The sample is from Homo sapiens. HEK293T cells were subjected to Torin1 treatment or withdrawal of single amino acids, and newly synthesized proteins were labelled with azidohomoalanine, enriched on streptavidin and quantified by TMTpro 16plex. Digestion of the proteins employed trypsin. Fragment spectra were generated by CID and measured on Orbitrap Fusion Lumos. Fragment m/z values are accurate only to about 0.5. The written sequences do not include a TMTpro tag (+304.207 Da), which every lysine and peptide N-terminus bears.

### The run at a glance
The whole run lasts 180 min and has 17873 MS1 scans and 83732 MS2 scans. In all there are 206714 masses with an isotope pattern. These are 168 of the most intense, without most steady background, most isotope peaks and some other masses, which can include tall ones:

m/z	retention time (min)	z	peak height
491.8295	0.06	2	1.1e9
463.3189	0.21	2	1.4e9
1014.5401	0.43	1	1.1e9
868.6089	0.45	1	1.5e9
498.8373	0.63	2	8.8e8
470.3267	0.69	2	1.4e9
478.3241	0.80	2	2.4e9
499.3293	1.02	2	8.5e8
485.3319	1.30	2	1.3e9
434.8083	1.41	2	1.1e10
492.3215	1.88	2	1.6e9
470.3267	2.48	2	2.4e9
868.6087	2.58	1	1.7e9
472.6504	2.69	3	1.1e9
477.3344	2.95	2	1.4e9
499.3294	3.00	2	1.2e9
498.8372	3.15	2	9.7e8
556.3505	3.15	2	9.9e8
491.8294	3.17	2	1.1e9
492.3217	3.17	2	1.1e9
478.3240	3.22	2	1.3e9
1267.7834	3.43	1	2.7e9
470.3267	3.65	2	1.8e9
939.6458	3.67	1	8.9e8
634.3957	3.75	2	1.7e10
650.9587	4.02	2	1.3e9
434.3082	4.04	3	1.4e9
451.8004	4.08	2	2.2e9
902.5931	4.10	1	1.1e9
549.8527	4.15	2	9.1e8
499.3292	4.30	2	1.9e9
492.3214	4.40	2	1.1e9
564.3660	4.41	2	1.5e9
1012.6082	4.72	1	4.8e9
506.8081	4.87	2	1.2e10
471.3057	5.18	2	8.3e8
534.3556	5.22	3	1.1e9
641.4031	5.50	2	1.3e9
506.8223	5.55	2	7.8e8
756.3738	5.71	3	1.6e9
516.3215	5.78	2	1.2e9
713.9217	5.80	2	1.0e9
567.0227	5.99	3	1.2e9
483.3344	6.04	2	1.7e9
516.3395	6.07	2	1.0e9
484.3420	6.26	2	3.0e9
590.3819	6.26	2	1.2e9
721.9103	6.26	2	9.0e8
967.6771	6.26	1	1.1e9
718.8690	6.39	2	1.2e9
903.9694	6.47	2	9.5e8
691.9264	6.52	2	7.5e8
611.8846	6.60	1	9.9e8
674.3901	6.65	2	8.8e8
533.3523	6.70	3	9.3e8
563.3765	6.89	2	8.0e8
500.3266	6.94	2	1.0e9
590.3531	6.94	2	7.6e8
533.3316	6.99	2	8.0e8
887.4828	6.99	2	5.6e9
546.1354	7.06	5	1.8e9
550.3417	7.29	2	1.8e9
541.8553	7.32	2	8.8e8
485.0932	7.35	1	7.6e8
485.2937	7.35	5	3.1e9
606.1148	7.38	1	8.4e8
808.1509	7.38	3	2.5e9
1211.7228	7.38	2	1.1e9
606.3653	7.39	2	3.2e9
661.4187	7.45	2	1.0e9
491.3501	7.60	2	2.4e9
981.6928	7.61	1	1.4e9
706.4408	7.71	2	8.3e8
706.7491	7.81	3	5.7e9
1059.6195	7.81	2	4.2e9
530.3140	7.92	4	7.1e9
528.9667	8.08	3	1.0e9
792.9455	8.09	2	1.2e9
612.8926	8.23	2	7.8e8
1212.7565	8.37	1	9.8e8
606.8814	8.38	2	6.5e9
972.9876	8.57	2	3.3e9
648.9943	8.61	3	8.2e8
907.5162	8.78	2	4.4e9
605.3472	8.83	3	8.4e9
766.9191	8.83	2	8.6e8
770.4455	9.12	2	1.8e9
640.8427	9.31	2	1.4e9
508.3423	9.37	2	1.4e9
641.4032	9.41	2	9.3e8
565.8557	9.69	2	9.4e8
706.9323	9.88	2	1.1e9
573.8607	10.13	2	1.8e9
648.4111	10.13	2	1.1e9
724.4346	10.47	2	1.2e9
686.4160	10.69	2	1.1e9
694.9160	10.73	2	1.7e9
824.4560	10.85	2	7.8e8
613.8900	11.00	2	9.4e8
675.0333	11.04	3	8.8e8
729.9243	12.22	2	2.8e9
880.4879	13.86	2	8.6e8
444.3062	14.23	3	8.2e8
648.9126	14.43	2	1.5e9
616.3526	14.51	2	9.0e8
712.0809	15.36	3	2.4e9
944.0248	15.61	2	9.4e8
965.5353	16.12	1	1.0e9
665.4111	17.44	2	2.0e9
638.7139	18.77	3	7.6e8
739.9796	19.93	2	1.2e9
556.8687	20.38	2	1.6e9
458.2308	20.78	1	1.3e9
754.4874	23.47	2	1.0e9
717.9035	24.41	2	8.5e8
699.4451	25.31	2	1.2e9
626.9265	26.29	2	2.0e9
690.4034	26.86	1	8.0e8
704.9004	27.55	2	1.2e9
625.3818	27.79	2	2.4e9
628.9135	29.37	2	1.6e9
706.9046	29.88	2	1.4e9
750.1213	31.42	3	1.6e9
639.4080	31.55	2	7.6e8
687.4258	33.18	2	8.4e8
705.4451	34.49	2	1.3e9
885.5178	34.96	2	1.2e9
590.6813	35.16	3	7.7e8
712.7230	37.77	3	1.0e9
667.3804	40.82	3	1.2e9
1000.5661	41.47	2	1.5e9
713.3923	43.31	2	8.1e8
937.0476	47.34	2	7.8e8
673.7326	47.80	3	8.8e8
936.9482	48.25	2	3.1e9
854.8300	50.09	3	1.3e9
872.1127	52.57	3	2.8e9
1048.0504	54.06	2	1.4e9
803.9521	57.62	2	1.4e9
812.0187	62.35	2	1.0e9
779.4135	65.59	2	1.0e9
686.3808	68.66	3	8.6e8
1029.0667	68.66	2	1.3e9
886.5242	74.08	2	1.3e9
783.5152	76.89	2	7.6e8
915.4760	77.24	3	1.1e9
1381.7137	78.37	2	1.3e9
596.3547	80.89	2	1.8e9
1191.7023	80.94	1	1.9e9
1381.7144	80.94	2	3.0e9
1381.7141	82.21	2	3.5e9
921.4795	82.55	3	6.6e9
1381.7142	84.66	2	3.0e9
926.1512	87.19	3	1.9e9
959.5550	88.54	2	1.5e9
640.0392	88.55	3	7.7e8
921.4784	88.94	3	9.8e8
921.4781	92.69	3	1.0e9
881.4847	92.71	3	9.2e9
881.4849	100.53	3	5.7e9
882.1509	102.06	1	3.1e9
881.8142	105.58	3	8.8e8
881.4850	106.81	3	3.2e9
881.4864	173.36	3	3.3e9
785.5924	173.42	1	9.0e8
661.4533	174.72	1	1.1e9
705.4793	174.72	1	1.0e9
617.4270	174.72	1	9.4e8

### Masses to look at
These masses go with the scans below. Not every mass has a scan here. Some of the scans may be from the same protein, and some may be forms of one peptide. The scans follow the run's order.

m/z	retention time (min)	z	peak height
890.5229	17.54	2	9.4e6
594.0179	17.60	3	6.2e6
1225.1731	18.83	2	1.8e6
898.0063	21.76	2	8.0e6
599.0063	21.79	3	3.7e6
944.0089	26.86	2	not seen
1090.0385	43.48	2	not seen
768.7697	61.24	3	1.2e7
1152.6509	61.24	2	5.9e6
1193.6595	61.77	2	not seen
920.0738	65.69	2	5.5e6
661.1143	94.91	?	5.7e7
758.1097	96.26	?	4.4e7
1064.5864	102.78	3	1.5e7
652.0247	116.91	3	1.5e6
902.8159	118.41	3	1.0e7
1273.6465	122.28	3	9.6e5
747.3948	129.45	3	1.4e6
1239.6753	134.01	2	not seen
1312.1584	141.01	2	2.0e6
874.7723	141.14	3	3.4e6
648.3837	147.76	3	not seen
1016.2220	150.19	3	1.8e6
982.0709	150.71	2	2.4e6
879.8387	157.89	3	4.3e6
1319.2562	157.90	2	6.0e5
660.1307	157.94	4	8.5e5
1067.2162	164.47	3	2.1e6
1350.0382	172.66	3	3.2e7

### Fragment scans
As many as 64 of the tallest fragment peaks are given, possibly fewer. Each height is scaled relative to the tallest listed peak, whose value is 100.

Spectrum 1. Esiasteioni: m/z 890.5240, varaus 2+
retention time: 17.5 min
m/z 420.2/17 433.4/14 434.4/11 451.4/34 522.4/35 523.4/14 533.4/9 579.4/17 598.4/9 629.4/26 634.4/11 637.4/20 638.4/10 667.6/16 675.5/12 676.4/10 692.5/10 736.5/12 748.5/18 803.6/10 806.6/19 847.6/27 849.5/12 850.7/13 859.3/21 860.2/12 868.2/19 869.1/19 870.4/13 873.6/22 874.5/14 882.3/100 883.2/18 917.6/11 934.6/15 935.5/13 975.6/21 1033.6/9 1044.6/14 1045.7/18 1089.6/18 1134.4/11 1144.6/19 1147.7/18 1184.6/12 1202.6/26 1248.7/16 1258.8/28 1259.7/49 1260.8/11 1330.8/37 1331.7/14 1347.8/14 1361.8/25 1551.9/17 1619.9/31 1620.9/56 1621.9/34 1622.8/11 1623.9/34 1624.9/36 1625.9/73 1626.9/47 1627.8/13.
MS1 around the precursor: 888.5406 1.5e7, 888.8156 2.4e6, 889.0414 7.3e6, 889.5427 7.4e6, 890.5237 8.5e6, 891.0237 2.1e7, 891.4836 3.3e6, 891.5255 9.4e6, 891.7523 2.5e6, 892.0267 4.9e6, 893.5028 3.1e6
Fragment assignments:
451.4  y1 +K
522.4  y2 +A
637.4  y3 +D
736.5  y4 +V
849.5  y5 +L
675.5  b3 +ELQ
803.6  b4 +Q
1044.6  b6 +QL
1258.8  b8 +VD
433.4  y1-H2O
523.4  y2 isotope
638.4  y3 isotope
Interpretation: ELQQQLVDAK (high)
Protein: Gamma-taxilin (TXLNG, Q9NUQ3)

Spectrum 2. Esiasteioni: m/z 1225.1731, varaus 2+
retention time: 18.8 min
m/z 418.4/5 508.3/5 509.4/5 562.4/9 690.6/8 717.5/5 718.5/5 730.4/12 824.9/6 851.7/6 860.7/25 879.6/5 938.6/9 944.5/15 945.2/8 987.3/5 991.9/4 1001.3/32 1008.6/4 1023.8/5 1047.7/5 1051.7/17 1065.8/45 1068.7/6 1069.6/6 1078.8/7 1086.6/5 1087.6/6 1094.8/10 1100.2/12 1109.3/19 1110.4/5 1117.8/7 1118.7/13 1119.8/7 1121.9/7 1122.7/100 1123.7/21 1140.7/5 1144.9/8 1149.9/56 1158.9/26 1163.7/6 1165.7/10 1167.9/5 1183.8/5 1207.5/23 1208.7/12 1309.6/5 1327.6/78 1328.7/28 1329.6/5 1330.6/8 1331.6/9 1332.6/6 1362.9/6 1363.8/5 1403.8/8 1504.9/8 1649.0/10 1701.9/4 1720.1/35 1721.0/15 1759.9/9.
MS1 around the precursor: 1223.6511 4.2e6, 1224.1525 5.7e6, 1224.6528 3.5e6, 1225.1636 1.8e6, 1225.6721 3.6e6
Fragment assignments:
730.4  y7
1327.6  y14
1759.9  y15 +K
690.6  b4
1122.7  b5 +K
1403.8  b8 +PPS
1504.9  b9 +T
1649.0  b11 +GS
1720.1  b12 +A
860.7  b12^2
1001.3  b15^2 +PAI
1065.8  b16^2 +E
1109.3  b17^2 +S
1158.9  b18^2 +V
1309.6  y14-H2O
1701.9  b12-H2O
1100.2  b17-H2O^2
1149.9  b18-H2O^2
1094.8  a5
562.4  b3 or y5
944.5  y16^2 or b14^2
1123.7  b5 isotope
1328.7  y14 isotope
1721.0  b12 isotope
Interpretation: SAVQKPPSTGSAPAIESVD (high)
Protein: Gamma-taxilin (TXLNG, Q9NUQ3)

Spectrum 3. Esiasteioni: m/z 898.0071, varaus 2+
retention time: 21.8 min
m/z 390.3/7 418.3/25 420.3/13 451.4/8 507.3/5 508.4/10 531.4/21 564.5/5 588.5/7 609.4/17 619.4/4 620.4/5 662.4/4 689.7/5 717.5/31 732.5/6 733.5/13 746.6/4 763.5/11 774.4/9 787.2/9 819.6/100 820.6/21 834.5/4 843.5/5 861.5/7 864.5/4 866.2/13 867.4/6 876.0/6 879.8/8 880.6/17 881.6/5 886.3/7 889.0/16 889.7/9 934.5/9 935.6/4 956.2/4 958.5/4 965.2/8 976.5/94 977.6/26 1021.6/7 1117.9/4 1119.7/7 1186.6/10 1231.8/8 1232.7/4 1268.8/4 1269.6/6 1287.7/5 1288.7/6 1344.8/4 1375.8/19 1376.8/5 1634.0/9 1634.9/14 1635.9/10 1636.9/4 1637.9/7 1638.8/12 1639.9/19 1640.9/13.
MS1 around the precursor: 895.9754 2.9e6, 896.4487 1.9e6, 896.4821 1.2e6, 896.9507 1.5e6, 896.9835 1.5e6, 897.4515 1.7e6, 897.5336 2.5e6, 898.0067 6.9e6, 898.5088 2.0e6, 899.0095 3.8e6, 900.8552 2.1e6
Fragment assignments:
451.4  y1 +K
508.4  y2 +G
609.4  y3 +T
819.6  y5 +PI
934.5  y6 +D
1021.6  y7 +S
1231.8  y9 +PL
1288.7  y10 +G
1375.8  y11 +S
420.3  b1 +D
507.3  b2 +S
774.4  b5 +GPL
861.5  b6 +S
976.5  b7 +D
1186.6  b9 +PI
1287.7  b10 +T
1344.8  b11 +G
843.5  b6-H2O
958.5  b7-H2O
1269.6  b10-H2O
746.6  a5
889.0  precursor-H2O^2
820.6  y5 isotope
935.6  y6 isotope
977.6  b7 isotope
1232.7  y9 isotope
1376.8  y11 isotope
Interpretation: DSGPLSDPITGK (high)
Protein: ATP-dependent RNA helicase DHX30 (DHX30, Q7L2E3)

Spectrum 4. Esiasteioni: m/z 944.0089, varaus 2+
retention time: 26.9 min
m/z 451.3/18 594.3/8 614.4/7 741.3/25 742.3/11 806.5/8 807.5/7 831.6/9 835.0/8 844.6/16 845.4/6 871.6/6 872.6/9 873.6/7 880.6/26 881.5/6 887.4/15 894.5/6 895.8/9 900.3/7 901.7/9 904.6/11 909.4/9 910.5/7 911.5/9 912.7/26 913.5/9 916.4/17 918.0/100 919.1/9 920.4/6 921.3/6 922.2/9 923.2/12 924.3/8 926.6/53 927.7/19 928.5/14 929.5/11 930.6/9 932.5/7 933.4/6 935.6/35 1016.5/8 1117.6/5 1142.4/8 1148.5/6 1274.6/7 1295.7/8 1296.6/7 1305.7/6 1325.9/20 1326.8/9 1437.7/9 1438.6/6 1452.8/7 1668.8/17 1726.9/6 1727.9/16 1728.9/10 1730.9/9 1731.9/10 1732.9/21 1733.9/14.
Fragment assignments:
451.3  y1 +K
614.4  y2 +Y
871.6  y5 +SGL
872.6  b5
1016.5  b7 +GS
911.5  b6-H2O
1142.4  b9-H2O
844.6  a5
Interpretation: MFTSTGSSGLYK (fairly high)
Protein: Ubiquitin-associated domain-containing protein 2 (UBAC2, Q8NBM4)

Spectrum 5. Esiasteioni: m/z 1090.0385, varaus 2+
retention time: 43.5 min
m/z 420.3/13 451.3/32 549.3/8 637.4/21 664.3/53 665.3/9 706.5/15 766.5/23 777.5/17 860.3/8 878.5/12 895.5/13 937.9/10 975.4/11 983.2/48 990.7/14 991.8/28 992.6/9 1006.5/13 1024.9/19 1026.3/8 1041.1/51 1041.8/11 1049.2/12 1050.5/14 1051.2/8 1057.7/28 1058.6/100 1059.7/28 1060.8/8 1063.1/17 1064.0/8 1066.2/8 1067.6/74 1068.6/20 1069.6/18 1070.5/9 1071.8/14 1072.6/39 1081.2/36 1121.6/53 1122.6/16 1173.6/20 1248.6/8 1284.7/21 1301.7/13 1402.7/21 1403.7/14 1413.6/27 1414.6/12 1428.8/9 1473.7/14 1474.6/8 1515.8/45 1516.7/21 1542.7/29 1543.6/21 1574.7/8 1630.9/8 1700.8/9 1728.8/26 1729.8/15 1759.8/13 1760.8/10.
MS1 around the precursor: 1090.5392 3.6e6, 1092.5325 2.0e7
Fragment assignments:
451.3  y1 +K
637.4  y2 +W
766.5  y3 +E
895.5  y4 +E
1058.6  y5 +Y
1173.6  y6 +D
1301.7  y7 +Q
1402.7  y8 +T
1515.8  y9 +L
1630.9  y10 +D
1759.8  y11 +E
420.3  b1 +D
549.3  b2 +E
664.3  b3 +D
777.5  b4 +L
878.5  b5 +T
1006.5  b6 +Q
1121.6  b7 +D
1284.7  b8 +Y
1413.6  b9 +E
1542.7  b10 +E
1728.8  b11 +W
1700.8  a11
1081.2  precursor-H2O^2
665.3  b3 isotope
1059.7  y5 isotope
1122.6  b7 isotope
1403.7  y8 isotope
1414.6  b9 isotope
1516.7  y9 isotope
1543.6  b10 isotope
1729.8  b11 isotope
1760.8  y11 isotope
Interpretation: DEDLTQDYEEWK (high)
Protein: Origin recognition complex subunit 6 (ORC6, Q9Y5N6)

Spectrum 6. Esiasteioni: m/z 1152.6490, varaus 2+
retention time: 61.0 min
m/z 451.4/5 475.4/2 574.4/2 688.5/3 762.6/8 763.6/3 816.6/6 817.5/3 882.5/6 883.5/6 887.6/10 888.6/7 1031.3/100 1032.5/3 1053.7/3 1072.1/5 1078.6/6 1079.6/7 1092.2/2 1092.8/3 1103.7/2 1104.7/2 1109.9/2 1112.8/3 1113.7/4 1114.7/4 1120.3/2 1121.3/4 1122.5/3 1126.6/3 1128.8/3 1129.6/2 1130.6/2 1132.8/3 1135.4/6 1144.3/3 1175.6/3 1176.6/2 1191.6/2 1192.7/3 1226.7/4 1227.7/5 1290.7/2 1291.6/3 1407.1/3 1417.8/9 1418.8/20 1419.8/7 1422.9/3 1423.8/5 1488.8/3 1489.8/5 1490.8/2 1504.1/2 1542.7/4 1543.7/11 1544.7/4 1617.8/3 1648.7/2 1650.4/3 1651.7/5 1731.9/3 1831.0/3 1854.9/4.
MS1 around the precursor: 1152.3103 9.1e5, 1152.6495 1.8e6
Fragment assignments:
882.5  y10
1078.6  y12 +PV
1191.6  y13 +L
1417.8  y15 +PE
1488.8  y16 +A
475.4  b2 +GI
574.4  b3 +V
688.5  b4 +N
816.6  b6 +GA
887.6  b7 +A
1113.7  b9 +PE
1226.7  b10 +L
1422.9  b12 +PV
817.5  b6 isotope
888.6  b7 isotope
Interpretation: GIVNGAAPELPVPTGGPAVGAR (fairly high)
Protein: V-type proton ATPase subunit B, brain isoform (ATP6V1B2, P21281)

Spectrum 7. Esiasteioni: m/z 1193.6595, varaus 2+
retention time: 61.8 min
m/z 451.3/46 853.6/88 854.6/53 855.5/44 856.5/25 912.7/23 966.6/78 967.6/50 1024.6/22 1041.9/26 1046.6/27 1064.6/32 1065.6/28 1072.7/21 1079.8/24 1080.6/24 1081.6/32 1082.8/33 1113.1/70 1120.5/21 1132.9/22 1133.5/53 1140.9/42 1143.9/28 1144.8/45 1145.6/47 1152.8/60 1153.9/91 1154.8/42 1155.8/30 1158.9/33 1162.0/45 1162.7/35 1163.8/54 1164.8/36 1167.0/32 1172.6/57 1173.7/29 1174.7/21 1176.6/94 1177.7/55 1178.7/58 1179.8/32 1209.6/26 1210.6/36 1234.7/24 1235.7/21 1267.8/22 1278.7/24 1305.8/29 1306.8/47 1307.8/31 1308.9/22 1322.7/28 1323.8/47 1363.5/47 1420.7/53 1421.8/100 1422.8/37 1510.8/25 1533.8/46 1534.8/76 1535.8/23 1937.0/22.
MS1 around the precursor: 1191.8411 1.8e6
Fragment assignments:
451.3  y1 +K
853.6  y5
966.6  y6 +L
1081.6  y7 +D
1209.6  y9 +GA
1322.7  y10 +L
1421.8  y11 +V
1064.6  b8
1234.7  b10 +LG
1305.8  b11 +A
1420.7  b12 +D
1533.8  b13 +L
1046.6  b8-H2O
854.6  y5 isotope
967.6  y6 isotope
1235.7  b10 isotope
1422.8  y11 isotope
Interpretation: LASTNSSVLGADLPSSMK (high)
Protein: Treacle protein (TCOF1, Q13428)

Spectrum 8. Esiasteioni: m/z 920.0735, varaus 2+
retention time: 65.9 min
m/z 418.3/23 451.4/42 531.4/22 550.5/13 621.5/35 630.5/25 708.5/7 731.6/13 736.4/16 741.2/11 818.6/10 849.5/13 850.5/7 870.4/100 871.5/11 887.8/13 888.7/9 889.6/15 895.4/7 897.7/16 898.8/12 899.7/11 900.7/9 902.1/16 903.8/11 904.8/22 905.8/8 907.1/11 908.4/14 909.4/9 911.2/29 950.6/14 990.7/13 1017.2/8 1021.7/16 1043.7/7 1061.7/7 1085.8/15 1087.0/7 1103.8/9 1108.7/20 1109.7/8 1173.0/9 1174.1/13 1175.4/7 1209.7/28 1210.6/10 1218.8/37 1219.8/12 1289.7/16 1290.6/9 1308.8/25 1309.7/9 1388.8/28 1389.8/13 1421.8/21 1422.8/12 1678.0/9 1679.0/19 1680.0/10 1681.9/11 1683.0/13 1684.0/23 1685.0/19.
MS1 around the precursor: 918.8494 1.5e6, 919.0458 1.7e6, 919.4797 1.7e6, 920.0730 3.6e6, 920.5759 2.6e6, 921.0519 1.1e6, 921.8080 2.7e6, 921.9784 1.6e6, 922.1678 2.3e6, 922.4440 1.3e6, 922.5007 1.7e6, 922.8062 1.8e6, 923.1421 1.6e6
Fragment assignments:
451.4  y1 +K
550.5  y2 +V
621.5  y3 +A
736.4  y4 +D
849.5  y5 +L
950.6  y6 +T
1021.7  y7 +A
1108.7  y8 +S
1209.7  y9 +T
1308.8  y10 +V
1421.8  y11 +I
418.3  b1 +L
531.4  b2 +I
630.5  b3 +V
731.6  b4 +T
818.6  b5 +S
889.6  b6 +A
990.7  b7 +T
1103.8  b8 +L
1218.8  b9 +D
1289.7  b10 +A
1388.8  b11 +V
1085.8  b8-H2O
911.2  precursor-H2O^2
850.5  y5 isotope
1109.7  y8 isotope
1210.6  y9 isotope
1219.8  b9 isotope
1290.6  b10 isotope
1309.7  y10 isotope
1389.8  b11 isotope
1422.8  y11 isotope
Interpretation: LIVTSATLDAVK (high)
Protein: ATP-dependent RNA helicase DHX8 (DHX8, Q14562)

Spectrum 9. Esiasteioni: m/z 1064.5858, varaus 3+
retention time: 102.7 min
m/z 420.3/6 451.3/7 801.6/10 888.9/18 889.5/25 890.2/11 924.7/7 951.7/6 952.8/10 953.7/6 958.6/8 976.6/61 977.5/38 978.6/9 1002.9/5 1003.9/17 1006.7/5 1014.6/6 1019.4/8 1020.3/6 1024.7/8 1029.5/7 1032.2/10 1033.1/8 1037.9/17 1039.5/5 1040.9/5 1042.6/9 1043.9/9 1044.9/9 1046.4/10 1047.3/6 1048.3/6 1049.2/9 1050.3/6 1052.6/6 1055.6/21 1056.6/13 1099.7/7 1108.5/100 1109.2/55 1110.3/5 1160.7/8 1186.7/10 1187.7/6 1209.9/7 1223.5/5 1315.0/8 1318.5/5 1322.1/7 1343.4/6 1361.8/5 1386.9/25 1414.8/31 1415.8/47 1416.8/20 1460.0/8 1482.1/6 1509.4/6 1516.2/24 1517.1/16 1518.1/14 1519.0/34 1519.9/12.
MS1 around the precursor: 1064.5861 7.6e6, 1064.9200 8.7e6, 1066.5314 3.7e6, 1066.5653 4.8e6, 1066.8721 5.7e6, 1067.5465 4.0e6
Fragment assignments: none
Interpretation: no reliable match

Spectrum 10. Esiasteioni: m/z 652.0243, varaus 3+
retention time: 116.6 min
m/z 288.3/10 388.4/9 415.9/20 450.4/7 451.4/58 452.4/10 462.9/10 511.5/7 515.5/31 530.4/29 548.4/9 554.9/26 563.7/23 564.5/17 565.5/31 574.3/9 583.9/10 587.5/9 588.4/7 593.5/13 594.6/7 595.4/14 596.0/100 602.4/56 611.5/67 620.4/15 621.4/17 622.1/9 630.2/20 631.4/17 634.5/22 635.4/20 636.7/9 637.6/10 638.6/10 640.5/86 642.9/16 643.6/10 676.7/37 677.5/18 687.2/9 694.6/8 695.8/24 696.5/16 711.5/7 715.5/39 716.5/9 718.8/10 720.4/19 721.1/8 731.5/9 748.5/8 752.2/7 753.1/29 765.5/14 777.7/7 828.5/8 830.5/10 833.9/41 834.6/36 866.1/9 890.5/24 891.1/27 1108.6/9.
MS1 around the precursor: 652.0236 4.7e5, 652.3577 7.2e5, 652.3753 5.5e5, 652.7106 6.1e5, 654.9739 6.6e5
Fragment assignments:
288.3  y2 +LR
515.5  y4 +NL
602.4  y5 +S
715.5  y6 +I
828.5  y7 +L
563.7  b8^2
620.4  b9^2 +L
720.4  b11^2 +IS
777.7  b12^2 +N
833.9  b13^2 +L
890.5  b14^2 +L
530.4  b3-NH3
511.5  b7-H2O^2
554.9  b8-H2O^2
611.5  b9-H2O^2
711.5  b11-H2O^2
676.7  b4 or b10^2
716.5  y6 isotope
Interpretation: NGAEFTDSLISNLLR (fairly high)
Protein: ATP-dependent RNA helicase DHX8 (DHX8, Q14562)

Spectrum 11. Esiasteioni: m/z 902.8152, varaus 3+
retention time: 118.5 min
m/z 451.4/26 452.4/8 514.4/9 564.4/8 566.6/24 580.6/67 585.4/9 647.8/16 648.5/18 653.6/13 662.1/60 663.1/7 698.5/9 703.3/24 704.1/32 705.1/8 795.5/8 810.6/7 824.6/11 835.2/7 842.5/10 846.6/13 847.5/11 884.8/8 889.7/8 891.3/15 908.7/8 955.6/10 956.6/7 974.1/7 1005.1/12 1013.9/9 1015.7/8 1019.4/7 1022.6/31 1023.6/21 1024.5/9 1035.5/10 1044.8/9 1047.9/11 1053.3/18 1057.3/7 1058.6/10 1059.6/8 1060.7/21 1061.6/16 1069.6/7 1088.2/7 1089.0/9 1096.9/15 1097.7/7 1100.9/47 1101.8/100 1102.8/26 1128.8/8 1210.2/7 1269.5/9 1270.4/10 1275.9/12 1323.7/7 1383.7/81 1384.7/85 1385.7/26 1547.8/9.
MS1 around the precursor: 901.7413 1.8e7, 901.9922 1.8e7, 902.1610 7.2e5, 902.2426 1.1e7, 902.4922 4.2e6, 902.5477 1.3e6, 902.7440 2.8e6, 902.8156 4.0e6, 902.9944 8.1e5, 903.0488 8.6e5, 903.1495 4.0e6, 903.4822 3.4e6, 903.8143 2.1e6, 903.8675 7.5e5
Fragment assignments:
514.4  y4
585.4  y5 +A
698.5  y6 +I
1058.6  y9 +SSW
1383.7  y12 +PVE
842.5  y14^2 +HY
648.5  b3 +IET
795.5  b4 +F
908.7  b5 +L
580.6  b7^2 +N(+0.98)H
1323.7  b8 +Y
662.1  b8^2
1005.1  b14^2
1096.9  b16^2 +IA
1210.2  b18^2 +PE
1088.2  b16-H2O^2
1059.6  y9 isotope
1384.7  y12 isotope
Interpretation: IETFLN(+0.98)HYPVESSWIAPELR (medium) / IETFLNHYPVESSWIAPELR as its M+1 isotope (very low)
Protein: ATP-dependent RNA helicase DHX30 (DHX30, Q7L2E3)

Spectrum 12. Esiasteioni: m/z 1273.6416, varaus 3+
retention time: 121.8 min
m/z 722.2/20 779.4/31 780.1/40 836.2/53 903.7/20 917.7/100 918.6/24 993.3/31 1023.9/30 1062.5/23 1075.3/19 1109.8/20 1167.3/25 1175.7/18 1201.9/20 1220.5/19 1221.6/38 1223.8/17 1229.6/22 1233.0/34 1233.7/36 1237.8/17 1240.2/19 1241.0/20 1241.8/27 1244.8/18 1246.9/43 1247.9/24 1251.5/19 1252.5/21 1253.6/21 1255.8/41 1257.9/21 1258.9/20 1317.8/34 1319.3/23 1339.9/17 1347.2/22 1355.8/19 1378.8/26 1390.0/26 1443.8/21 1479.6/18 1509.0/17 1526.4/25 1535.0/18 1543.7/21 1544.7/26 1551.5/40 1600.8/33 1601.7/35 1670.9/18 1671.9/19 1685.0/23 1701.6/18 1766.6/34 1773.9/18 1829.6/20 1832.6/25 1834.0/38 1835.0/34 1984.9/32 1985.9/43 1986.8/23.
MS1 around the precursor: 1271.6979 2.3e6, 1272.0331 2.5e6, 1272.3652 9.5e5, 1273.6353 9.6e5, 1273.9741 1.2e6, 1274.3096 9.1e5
Fragment assignments: none
Interpretation: unknown

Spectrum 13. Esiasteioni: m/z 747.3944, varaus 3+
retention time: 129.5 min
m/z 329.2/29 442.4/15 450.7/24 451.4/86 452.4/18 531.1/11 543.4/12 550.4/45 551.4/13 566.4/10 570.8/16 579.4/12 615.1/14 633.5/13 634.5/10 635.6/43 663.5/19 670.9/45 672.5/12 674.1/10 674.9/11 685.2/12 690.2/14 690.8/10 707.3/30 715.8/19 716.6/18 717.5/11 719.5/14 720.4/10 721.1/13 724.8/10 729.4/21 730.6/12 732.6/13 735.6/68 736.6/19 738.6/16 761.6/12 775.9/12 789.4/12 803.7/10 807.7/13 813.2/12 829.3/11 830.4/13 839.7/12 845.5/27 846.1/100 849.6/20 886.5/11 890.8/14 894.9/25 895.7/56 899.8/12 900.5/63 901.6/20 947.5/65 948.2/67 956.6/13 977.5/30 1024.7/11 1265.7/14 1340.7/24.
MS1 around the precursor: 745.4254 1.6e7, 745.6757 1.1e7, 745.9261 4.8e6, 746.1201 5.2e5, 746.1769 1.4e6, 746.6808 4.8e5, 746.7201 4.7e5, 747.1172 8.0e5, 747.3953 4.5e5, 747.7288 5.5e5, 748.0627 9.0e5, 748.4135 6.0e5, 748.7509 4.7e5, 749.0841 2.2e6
Fragment assignments:
329.2  y3 +PGR
442.4  y4 +I
543.4  y5 +T
900.5  y8 +PIF
450.7  y8^2
894.9  y15^2
830.4  b4
977.5  b5 +F
635.6  b7^2 +YE
1340.7  b8 +A
670.9  b8^2
719.5  b9^2 +P
775.9  b10^2 +I
849.6  b11^2 +F
956.6  b13^2 +TI
947.5  b13-H2O^2
1024.7  b15-H2O^2
901.6  y8 isotope
Interpretation: FSQYFYEAPIFTIPGR (high)
Protein: ATP-dependent RNA helicase DHX8 (DHX8, Q14562)

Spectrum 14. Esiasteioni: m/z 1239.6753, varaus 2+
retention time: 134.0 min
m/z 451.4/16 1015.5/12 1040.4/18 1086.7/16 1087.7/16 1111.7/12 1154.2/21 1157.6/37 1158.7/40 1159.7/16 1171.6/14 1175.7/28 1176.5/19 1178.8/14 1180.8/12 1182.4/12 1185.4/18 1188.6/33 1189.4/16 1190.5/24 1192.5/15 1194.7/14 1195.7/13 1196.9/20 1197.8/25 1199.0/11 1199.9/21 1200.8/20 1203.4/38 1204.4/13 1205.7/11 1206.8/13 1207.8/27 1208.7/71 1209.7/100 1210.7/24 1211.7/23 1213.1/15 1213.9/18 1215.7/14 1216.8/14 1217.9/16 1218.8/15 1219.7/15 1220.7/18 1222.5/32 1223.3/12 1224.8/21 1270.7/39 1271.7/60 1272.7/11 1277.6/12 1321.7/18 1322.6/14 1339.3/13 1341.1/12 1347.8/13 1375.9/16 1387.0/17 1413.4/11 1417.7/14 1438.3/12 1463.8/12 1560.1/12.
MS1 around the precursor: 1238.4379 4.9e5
Fragment assignments:
451.4  y1 +K
1111.7  y7
1208.7  y8 +P
1321.7  y9 +I
1463.8  y11 +AA
1015.5  b6
1086.7  b7 +A
1157.6  b8 +A
1270.7  b9 +I
1322.6  y9 isotope
Interpretation: LASFYEAAIPEMESAIK (fairly high)
Protein: Activating signal cointegrator 1 complex subunit 2 (ASCC2, Q9H1I8)

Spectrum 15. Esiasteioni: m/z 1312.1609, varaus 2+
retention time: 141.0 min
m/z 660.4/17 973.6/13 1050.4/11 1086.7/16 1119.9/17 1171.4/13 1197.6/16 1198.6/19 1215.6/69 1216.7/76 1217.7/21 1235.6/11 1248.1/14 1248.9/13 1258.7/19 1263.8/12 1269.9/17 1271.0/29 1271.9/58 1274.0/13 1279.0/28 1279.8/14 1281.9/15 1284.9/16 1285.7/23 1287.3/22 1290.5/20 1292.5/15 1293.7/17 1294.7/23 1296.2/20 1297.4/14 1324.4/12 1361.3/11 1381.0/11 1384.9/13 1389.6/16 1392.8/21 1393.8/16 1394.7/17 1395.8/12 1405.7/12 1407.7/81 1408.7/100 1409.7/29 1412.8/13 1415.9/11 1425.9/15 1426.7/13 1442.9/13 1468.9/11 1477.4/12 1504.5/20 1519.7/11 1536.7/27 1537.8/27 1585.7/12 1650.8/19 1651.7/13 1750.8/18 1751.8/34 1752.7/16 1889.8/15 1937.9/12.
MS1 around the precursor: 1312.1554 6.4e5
Fragment assignments:
660.4  y6
1050.4  y10
1407.7  y13 +PIF
1536.7  y14 +E
1750.8  y16 +TL
973.6  b5
1086.7  b6 +L
1215.6  b7 +E
1425.9  b9 +PI
1389.6  y13-H2O
1519.7  y14-NH3
1294.7  b8-H2O
1197.6  y11 or b7-H2O
1426.7  b9 isotope
1537.8  y14 isotope
Interpretation: FFSWTLEPIFSSSEPTSEAR as its M+1 isotope (fairly high)
Protein: Ubiquitin-associated domain-containing protein 2 (UBAC2, Q8NBM4)

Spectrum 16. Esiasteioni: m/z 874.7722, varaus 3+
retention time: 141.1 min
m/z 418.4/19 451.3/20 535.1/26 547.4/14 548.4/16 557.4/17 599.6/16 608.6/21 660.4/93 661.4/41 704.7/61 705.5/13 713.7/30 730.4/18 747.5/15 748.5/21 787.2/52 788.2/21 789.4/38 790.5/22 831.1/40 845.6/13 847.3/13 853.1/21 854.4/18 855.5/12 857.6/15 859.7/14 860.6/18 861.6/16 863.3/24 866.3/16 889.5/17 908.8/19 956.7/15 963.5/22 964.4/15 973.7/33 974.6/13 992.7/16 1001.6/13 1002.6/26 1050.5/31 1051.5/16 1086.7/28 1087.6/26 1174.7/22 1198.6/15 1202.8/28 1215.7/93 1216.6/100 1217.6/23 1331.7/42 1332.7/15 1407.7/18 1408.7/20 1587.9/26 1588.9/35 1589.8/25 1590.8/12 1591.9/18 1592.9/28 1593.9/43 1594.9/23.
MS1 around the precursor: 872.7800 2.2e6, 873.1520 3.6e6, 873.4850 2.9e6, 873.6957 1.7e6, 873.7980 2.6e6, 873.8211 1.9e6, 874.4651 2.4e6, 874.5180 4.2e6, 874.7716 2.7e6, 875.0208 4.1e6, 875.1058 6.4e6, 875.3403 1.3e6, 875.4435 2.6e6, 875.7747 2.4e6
Fragment assignments:
660.4  y6
789.4  y7 +E
963.5  y9 +SS
1050.5  y10 +S
599.6  y11^2 +F
1407.7  y13 +PI
704.7  y13^2
1086.7  b6
1215.7  b7 +E
787.2  b10^2 +PIF
661.4  y6 isotope
790.5  y7 isotope
964.4  y9 isotope
1051.5  y10 isotope
Interpretation: FFSWTLEPIFSSSEPTSEAR (fairly high)
Protein: Ubiquitin-associated domain-containing protein 2 (UBAC2, Q8NBM4)

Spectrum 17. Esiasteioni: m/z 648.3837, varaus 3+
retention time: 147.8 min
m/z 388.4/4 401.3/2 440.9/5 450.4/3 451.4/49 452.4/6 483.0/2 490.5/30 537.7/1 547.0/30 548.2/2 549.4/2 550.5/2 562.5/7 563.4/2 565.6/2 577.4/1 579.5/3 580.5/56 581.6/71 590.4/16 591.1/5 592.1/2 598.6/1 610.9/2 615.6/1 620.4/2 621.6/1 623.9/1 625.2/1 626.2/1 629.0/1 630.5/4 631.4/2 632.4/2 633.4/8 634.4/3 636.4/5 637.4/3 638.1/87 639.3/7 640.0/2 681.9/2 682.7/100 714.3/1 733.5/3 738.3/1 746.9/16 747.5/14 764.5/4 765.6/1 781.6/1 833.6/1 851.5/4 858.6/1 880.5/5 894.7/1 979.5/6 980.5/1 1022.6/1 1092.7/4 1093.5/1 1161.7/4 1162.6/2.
Fragment assignments:
451.4  y1 +K
580.5  y2 +E
764.5  y4 +LA
851.5  y5 +S
483.0  y6^2 +I
733.5  b4
880.5  b5 +F
979.5  b6 +V
490.5  b6^2
1092.7  b7 +I
547.0  b7^2
590.4  b8^2 +S
682.7  b10^2 +LA
746.9  b11^2 +E
562.5  y2-H2O
633.4  y3-H2O
1161.7  b8-H2O
581.6  b8-H2O^2
638.1  b9-H2O^2
452.4  y1 isotope
563.4  y2-H2O isotope
765.6  y4 isotope
980.5  b6 isotope
1093.5  b7 isotope
1162.6  b8-H2O isotope
Interpretation: DLAEFVISLAEK (high)
Protein: ATP-dependent RNA helicase DHX8 (DHX8, Q14562)

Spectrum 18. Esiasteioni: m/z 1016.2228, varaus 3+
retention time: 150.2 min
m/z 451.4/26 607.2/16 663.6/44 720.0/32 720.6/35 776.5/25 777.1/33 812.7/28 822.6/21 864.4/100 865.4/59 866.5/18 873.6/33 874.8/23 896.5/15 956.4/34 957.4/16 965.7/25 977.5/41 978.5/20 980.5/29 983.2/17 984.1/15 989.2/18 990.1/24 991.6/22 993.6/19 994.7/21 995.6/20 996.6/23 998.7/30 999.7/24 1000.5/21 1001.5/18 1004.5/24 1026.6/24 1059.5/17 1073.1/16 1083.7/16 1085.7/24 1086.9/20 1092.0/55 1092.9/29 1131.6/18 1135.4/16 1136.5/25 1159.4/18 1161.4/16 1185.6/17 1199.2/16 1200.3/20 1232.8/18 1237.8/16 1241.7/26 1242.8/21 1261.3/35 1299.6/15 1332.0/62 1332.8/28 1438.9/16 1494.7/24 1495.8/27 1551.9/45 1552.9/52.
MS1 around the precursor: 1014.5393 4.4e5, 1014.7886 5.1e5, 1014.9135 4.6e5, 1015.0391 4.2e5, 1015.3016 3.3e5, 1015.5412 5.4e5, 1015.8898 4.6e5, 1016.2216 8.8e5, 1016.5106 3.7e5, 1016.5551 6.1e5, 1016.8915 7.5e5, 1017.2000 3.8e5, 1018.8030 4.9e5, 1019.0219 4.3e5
Fragment assignments:
864.4  y7
977.5  y8 +L
1135.4  y10 +SA
1494.7  y13 +PVY
873.6  b6
663.6  b10^2
1438.9  b11 +I
720.0  b11^2
1551.9  b12 +L
776.5  b12^2
956.4  b15^2 +PVY
1092.0  b18^2 +SAL
865.4  y7 isotope
978.5  y8 isotope
1495.8  y13 isotope
1552.9  b12 isotope
Interpretation: SLGPDVPELIILPVYSALPSEM(+15.99)QTR as its M+1 isotope (fairly high)
Protein: ATP-dependent RNA helicase DHX8 (DHX8, Q14562)

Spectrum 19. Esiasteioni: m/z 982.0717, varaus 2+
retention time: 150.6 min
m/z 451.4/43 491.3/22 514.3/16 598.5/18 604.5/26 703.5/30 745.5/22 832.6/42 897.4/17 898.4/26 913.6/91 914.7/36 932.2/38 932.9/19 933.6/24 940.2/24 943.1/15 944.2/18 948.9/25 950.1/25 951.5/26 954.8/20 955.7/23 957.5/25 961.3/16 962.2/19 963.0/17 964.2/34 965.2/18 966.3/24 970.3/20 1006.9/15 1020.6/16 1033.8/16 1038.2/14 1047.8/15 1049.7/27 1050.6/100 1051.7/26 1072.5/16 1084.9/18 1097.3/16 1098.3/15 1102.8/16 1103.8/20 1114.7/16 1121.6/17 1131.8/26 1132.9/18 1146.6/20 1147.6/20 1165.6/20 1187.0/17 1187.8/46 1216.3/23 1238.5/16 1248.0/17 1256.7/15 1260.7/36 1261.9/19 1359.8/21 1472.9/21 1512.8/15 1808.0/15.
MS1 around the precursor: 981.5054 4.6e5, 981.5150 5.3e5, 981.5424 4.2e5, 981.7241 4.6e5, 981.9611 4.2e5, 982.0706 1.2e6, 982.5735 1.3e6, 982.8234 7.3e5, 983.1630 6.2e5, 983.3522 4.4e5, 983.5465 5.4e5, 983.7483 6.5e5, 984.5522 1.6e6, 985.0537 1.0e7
Fragment assignments:
451.4  y1 +K
598.5  y2 +F
745.5  y3 +F
913.6  y5 +PA
1131.8  y7 +FA
1260.7  y8 +E
1359.8  y9 +V
1472.9  y10 +L
491.3  b1 +W
604.5  b2 +L
703.5  b3 +V
832.6  b4 +E
1050.6  b6 +FA
1512.8  b10
1114.7  y7-NH3
914.7  y5 isotope
1051.7  b6 isotope
1132.9  y7 isotope
Interpretation: WLVEFAPAFFK (high)
Protein: ATP-dependent RNA helicase DHX8 (DHX8, Q14562)

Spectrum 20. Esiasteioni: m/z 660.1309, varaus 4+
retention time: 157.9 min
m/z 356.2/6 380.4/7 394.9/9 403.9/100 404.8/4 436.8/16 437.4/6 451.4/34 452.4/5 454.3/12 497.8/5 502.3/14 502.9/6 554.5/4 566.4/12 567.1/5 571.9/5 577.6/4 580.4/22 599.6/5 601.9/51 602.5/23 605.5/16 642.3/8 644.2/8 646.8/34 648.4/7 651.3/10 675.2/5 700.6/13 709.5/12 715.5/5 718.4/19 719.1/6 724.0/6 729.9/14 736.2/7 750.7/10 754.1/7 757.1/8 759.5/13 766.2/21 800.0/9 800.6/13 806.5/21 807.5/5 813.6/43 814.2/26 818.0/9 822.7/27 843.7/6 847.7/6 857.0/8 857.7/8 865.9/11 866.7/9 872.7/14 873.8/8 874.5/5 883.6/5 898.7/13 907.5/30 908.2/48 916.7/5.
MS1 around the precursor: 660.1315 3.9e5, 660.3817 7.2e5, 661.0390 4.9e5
Fragment assignments:
451.4  y1 +K
580.4  y2 +E
709.5  y3 +E
806.5  y4 +P
403.9  y4^2
907.5  y5 +T
454.3  y5^2
497.8  y6^2 +S
554.5  y7^2 +L
754.1  y11^2
818.0  y12^2 +Q
883.6  y13^2 +M
759.5  b4
872.7  b5 +L
601.9  b8^2 +MQA
715.5  b10^2 +LN
766.2  b11^2 +T
822.7  b12^2 +L
916.7  b14^2 +ST
757.1  b11-H2O^2
813.6  b12-H2O^2
452.4  y1 isotope
807.5  y4 isotope
873.8  b5 isotope
Interpretation: EVLLLMQALNTLSTPEEK (high)
Protein: Gamma-taxilin (TXLNG, Q9NUQ3) (or a close relative)

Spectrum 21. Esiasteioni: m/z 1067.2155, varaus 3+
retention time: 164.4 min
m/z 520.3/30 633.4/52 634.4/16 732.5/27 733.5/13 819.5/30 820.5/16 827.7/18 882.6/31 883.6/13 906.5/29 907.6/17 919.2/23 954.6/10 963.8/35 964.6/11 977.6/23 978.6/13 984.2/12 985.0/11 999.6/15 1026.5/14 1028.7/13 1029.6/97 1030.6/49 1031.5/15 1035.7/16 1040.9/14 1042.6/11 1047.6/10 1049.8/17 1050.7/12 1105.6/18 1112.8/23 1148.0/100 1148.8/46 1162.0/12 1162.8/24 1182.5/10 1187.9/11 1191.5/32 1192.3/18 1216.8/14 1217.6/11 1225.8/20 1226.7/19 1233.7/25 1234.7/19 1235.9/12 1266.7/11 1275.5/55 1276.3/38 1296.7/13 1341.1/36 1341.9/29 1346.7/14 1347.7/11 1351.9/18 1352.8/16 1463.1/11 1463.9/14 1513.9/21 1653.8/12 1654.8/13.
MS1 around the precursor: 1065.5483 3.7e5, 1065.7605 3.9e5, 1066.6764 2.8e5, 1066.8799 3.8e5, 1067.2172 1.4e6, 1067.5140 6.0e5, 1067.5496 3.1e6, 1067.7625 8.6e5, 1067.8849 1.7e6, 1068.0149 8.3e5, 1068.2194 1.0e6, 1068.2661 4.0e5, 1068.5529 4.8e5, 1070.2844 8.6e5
Fragment assignments:
520.3  y4
633.4  y5 +L
732.5  y6 +V
819.5  y7 +S
906.5  y8 +S
977.6  y9 +A
1105.6  y10 +Q
1233.7  y11 +Q
1346.7  y12 +L
882.6  b5
1029.6  b6 +F
1225.8  b8 +PV
1296.7  b9 +A
1653.8  b12 +EDI
984.2  b15^2 +SLL
1148.0  b18^2 +QQA
1191.5  b19^2 +S
1341.1  b22^2 +SVL
1463.1  b24^2 +DE
1275.5  b21-H2O^2
634.4  y5 isotope
733.5  y6 isotope
820.5  y7 isotope
883.6  b5 isotope
907.6  y8 isotope
978.6  y9 isotope
1030.6  b6 isotope
1226.7  b8 isotope
1347.7  y12 isotope
1654.8  b12 isotope
Interpretation: DYDALFPVAEDISLLQQASSVLDETR (high)
Protein: Activating signal cointegrator 1 complex subunit 2 (ASCC2, Q9H1I8)

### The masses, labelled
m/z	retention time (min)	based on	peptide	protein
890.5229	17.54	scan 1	ELQQQLVDAK	TXLNG
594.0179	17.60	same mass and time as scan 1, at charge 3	ELQQQLVDAK	TXLNG
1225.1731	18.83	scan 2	SAVQKPPSTGSAPAIESVD	TXLNG
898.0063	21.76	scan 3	DSGPLSDPITGK	DHX30
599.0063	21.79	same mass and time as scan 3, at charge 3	DSGPLSDPITGK	DHX30
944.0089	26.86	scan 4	MFTSTGSSGLYK	UBAC2
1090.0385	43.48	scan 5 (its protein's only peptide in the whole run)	DEDLTQDYEEWK	ORC6 (rests on one peptide)
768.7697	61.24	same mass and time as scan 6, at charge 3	GIVNGAAPELPVPTGGPAVGAR	ATP6V1B2
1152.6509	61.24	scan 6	GIVNGAAPELPVPTGGPAVGAR	ATP6V1B2
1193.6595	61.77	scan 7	LASTNSSVLGADLPSSMK	TCOF1
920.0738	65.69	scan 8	LIVTSATLDAVK	DHX8
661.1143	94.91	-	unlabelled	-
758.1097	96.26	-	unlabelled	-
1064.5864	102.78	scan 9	unlabelled	-
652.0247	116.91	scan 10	NGAEFTDSLISNLLR	DHX8
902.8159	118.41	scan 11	IETFLN(+0.98)HYPVESSWIAPELR (uncertain)	DHX30
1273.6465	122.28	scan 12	unlabelled	-
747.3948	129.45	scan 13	FSQYFYEAPIFTIPGR	DHX8
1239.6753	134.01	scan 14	LASFYEAAIPEMESAIK	ASCC2
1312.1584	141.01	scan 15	FFSWTLEPIFSSSEPTSEAR as its M+1 isotope	UBAC2
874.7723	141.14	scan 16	FFSWTLEPIFSSSEPTSEAR	UBAC2
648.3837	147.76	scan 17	DLAEFVISLAEK	DHX8
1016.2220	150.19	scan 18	SLGPDVPELIILPVYSALPSEM(+15.99)QTR as its M+1 isotope	DHX8
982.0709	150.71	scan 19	WLVEFAPAFFK	DHX8
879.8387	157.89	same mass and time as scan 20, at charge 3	EVLLLMQALNTLSTPEEK	TXLNG (or a close relative)
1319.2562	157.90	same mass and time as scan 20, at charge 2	EVLLLMQALNTLSTPEEK	TXLNG (or a close relative)
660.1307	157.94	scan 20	EVLLLMQALNTLSTPEEK	TXLNG (or a close relative)
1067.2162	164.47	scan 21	DYDALFPVAEDISLLQQASSVLDETR	ASCC2
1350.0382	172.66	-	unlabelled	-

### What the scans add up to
- Scans 1, 2 and 20: 3 peptides of Gamma-taxilin (TXLNG, Q9NUQ3). These scans cover residues 138-155, 298-307 and 510-528 of its 528 residues. 1 of the peptides could also come from a close relative.
- Scans 3 and 11: 2 peptides of ATP-dependent RNA helicase DHX30 (DHX30, Q7L2E3). These scans cover residues 358-377 and 389-400 of its 1194 residues.
- Scans 4, 15 and 16: 2 peptides of Ubiquitin-associated domain-containing protein 2 (UBAC2, Q8NBM4). These scans cover residues 1-12 and 213-232 of its 344 residues.
- Scans 8, 10, 13, 17, 18 and 19: 6 peptides of ATP-dependent RNA helicase DHX8 (DHX8, Q14562). These scans cover residues 48-59, 73-87, 713-740, 799-823 and 1172-1182 of its 1220 residues.
- Scans 14 and 21: 2 peptides of Activating signal cointegrator 1 complex subunit 2 (ASCC2, Q9H1I8). These scans cover residues 279-295 and 366-391 of its 757 residues.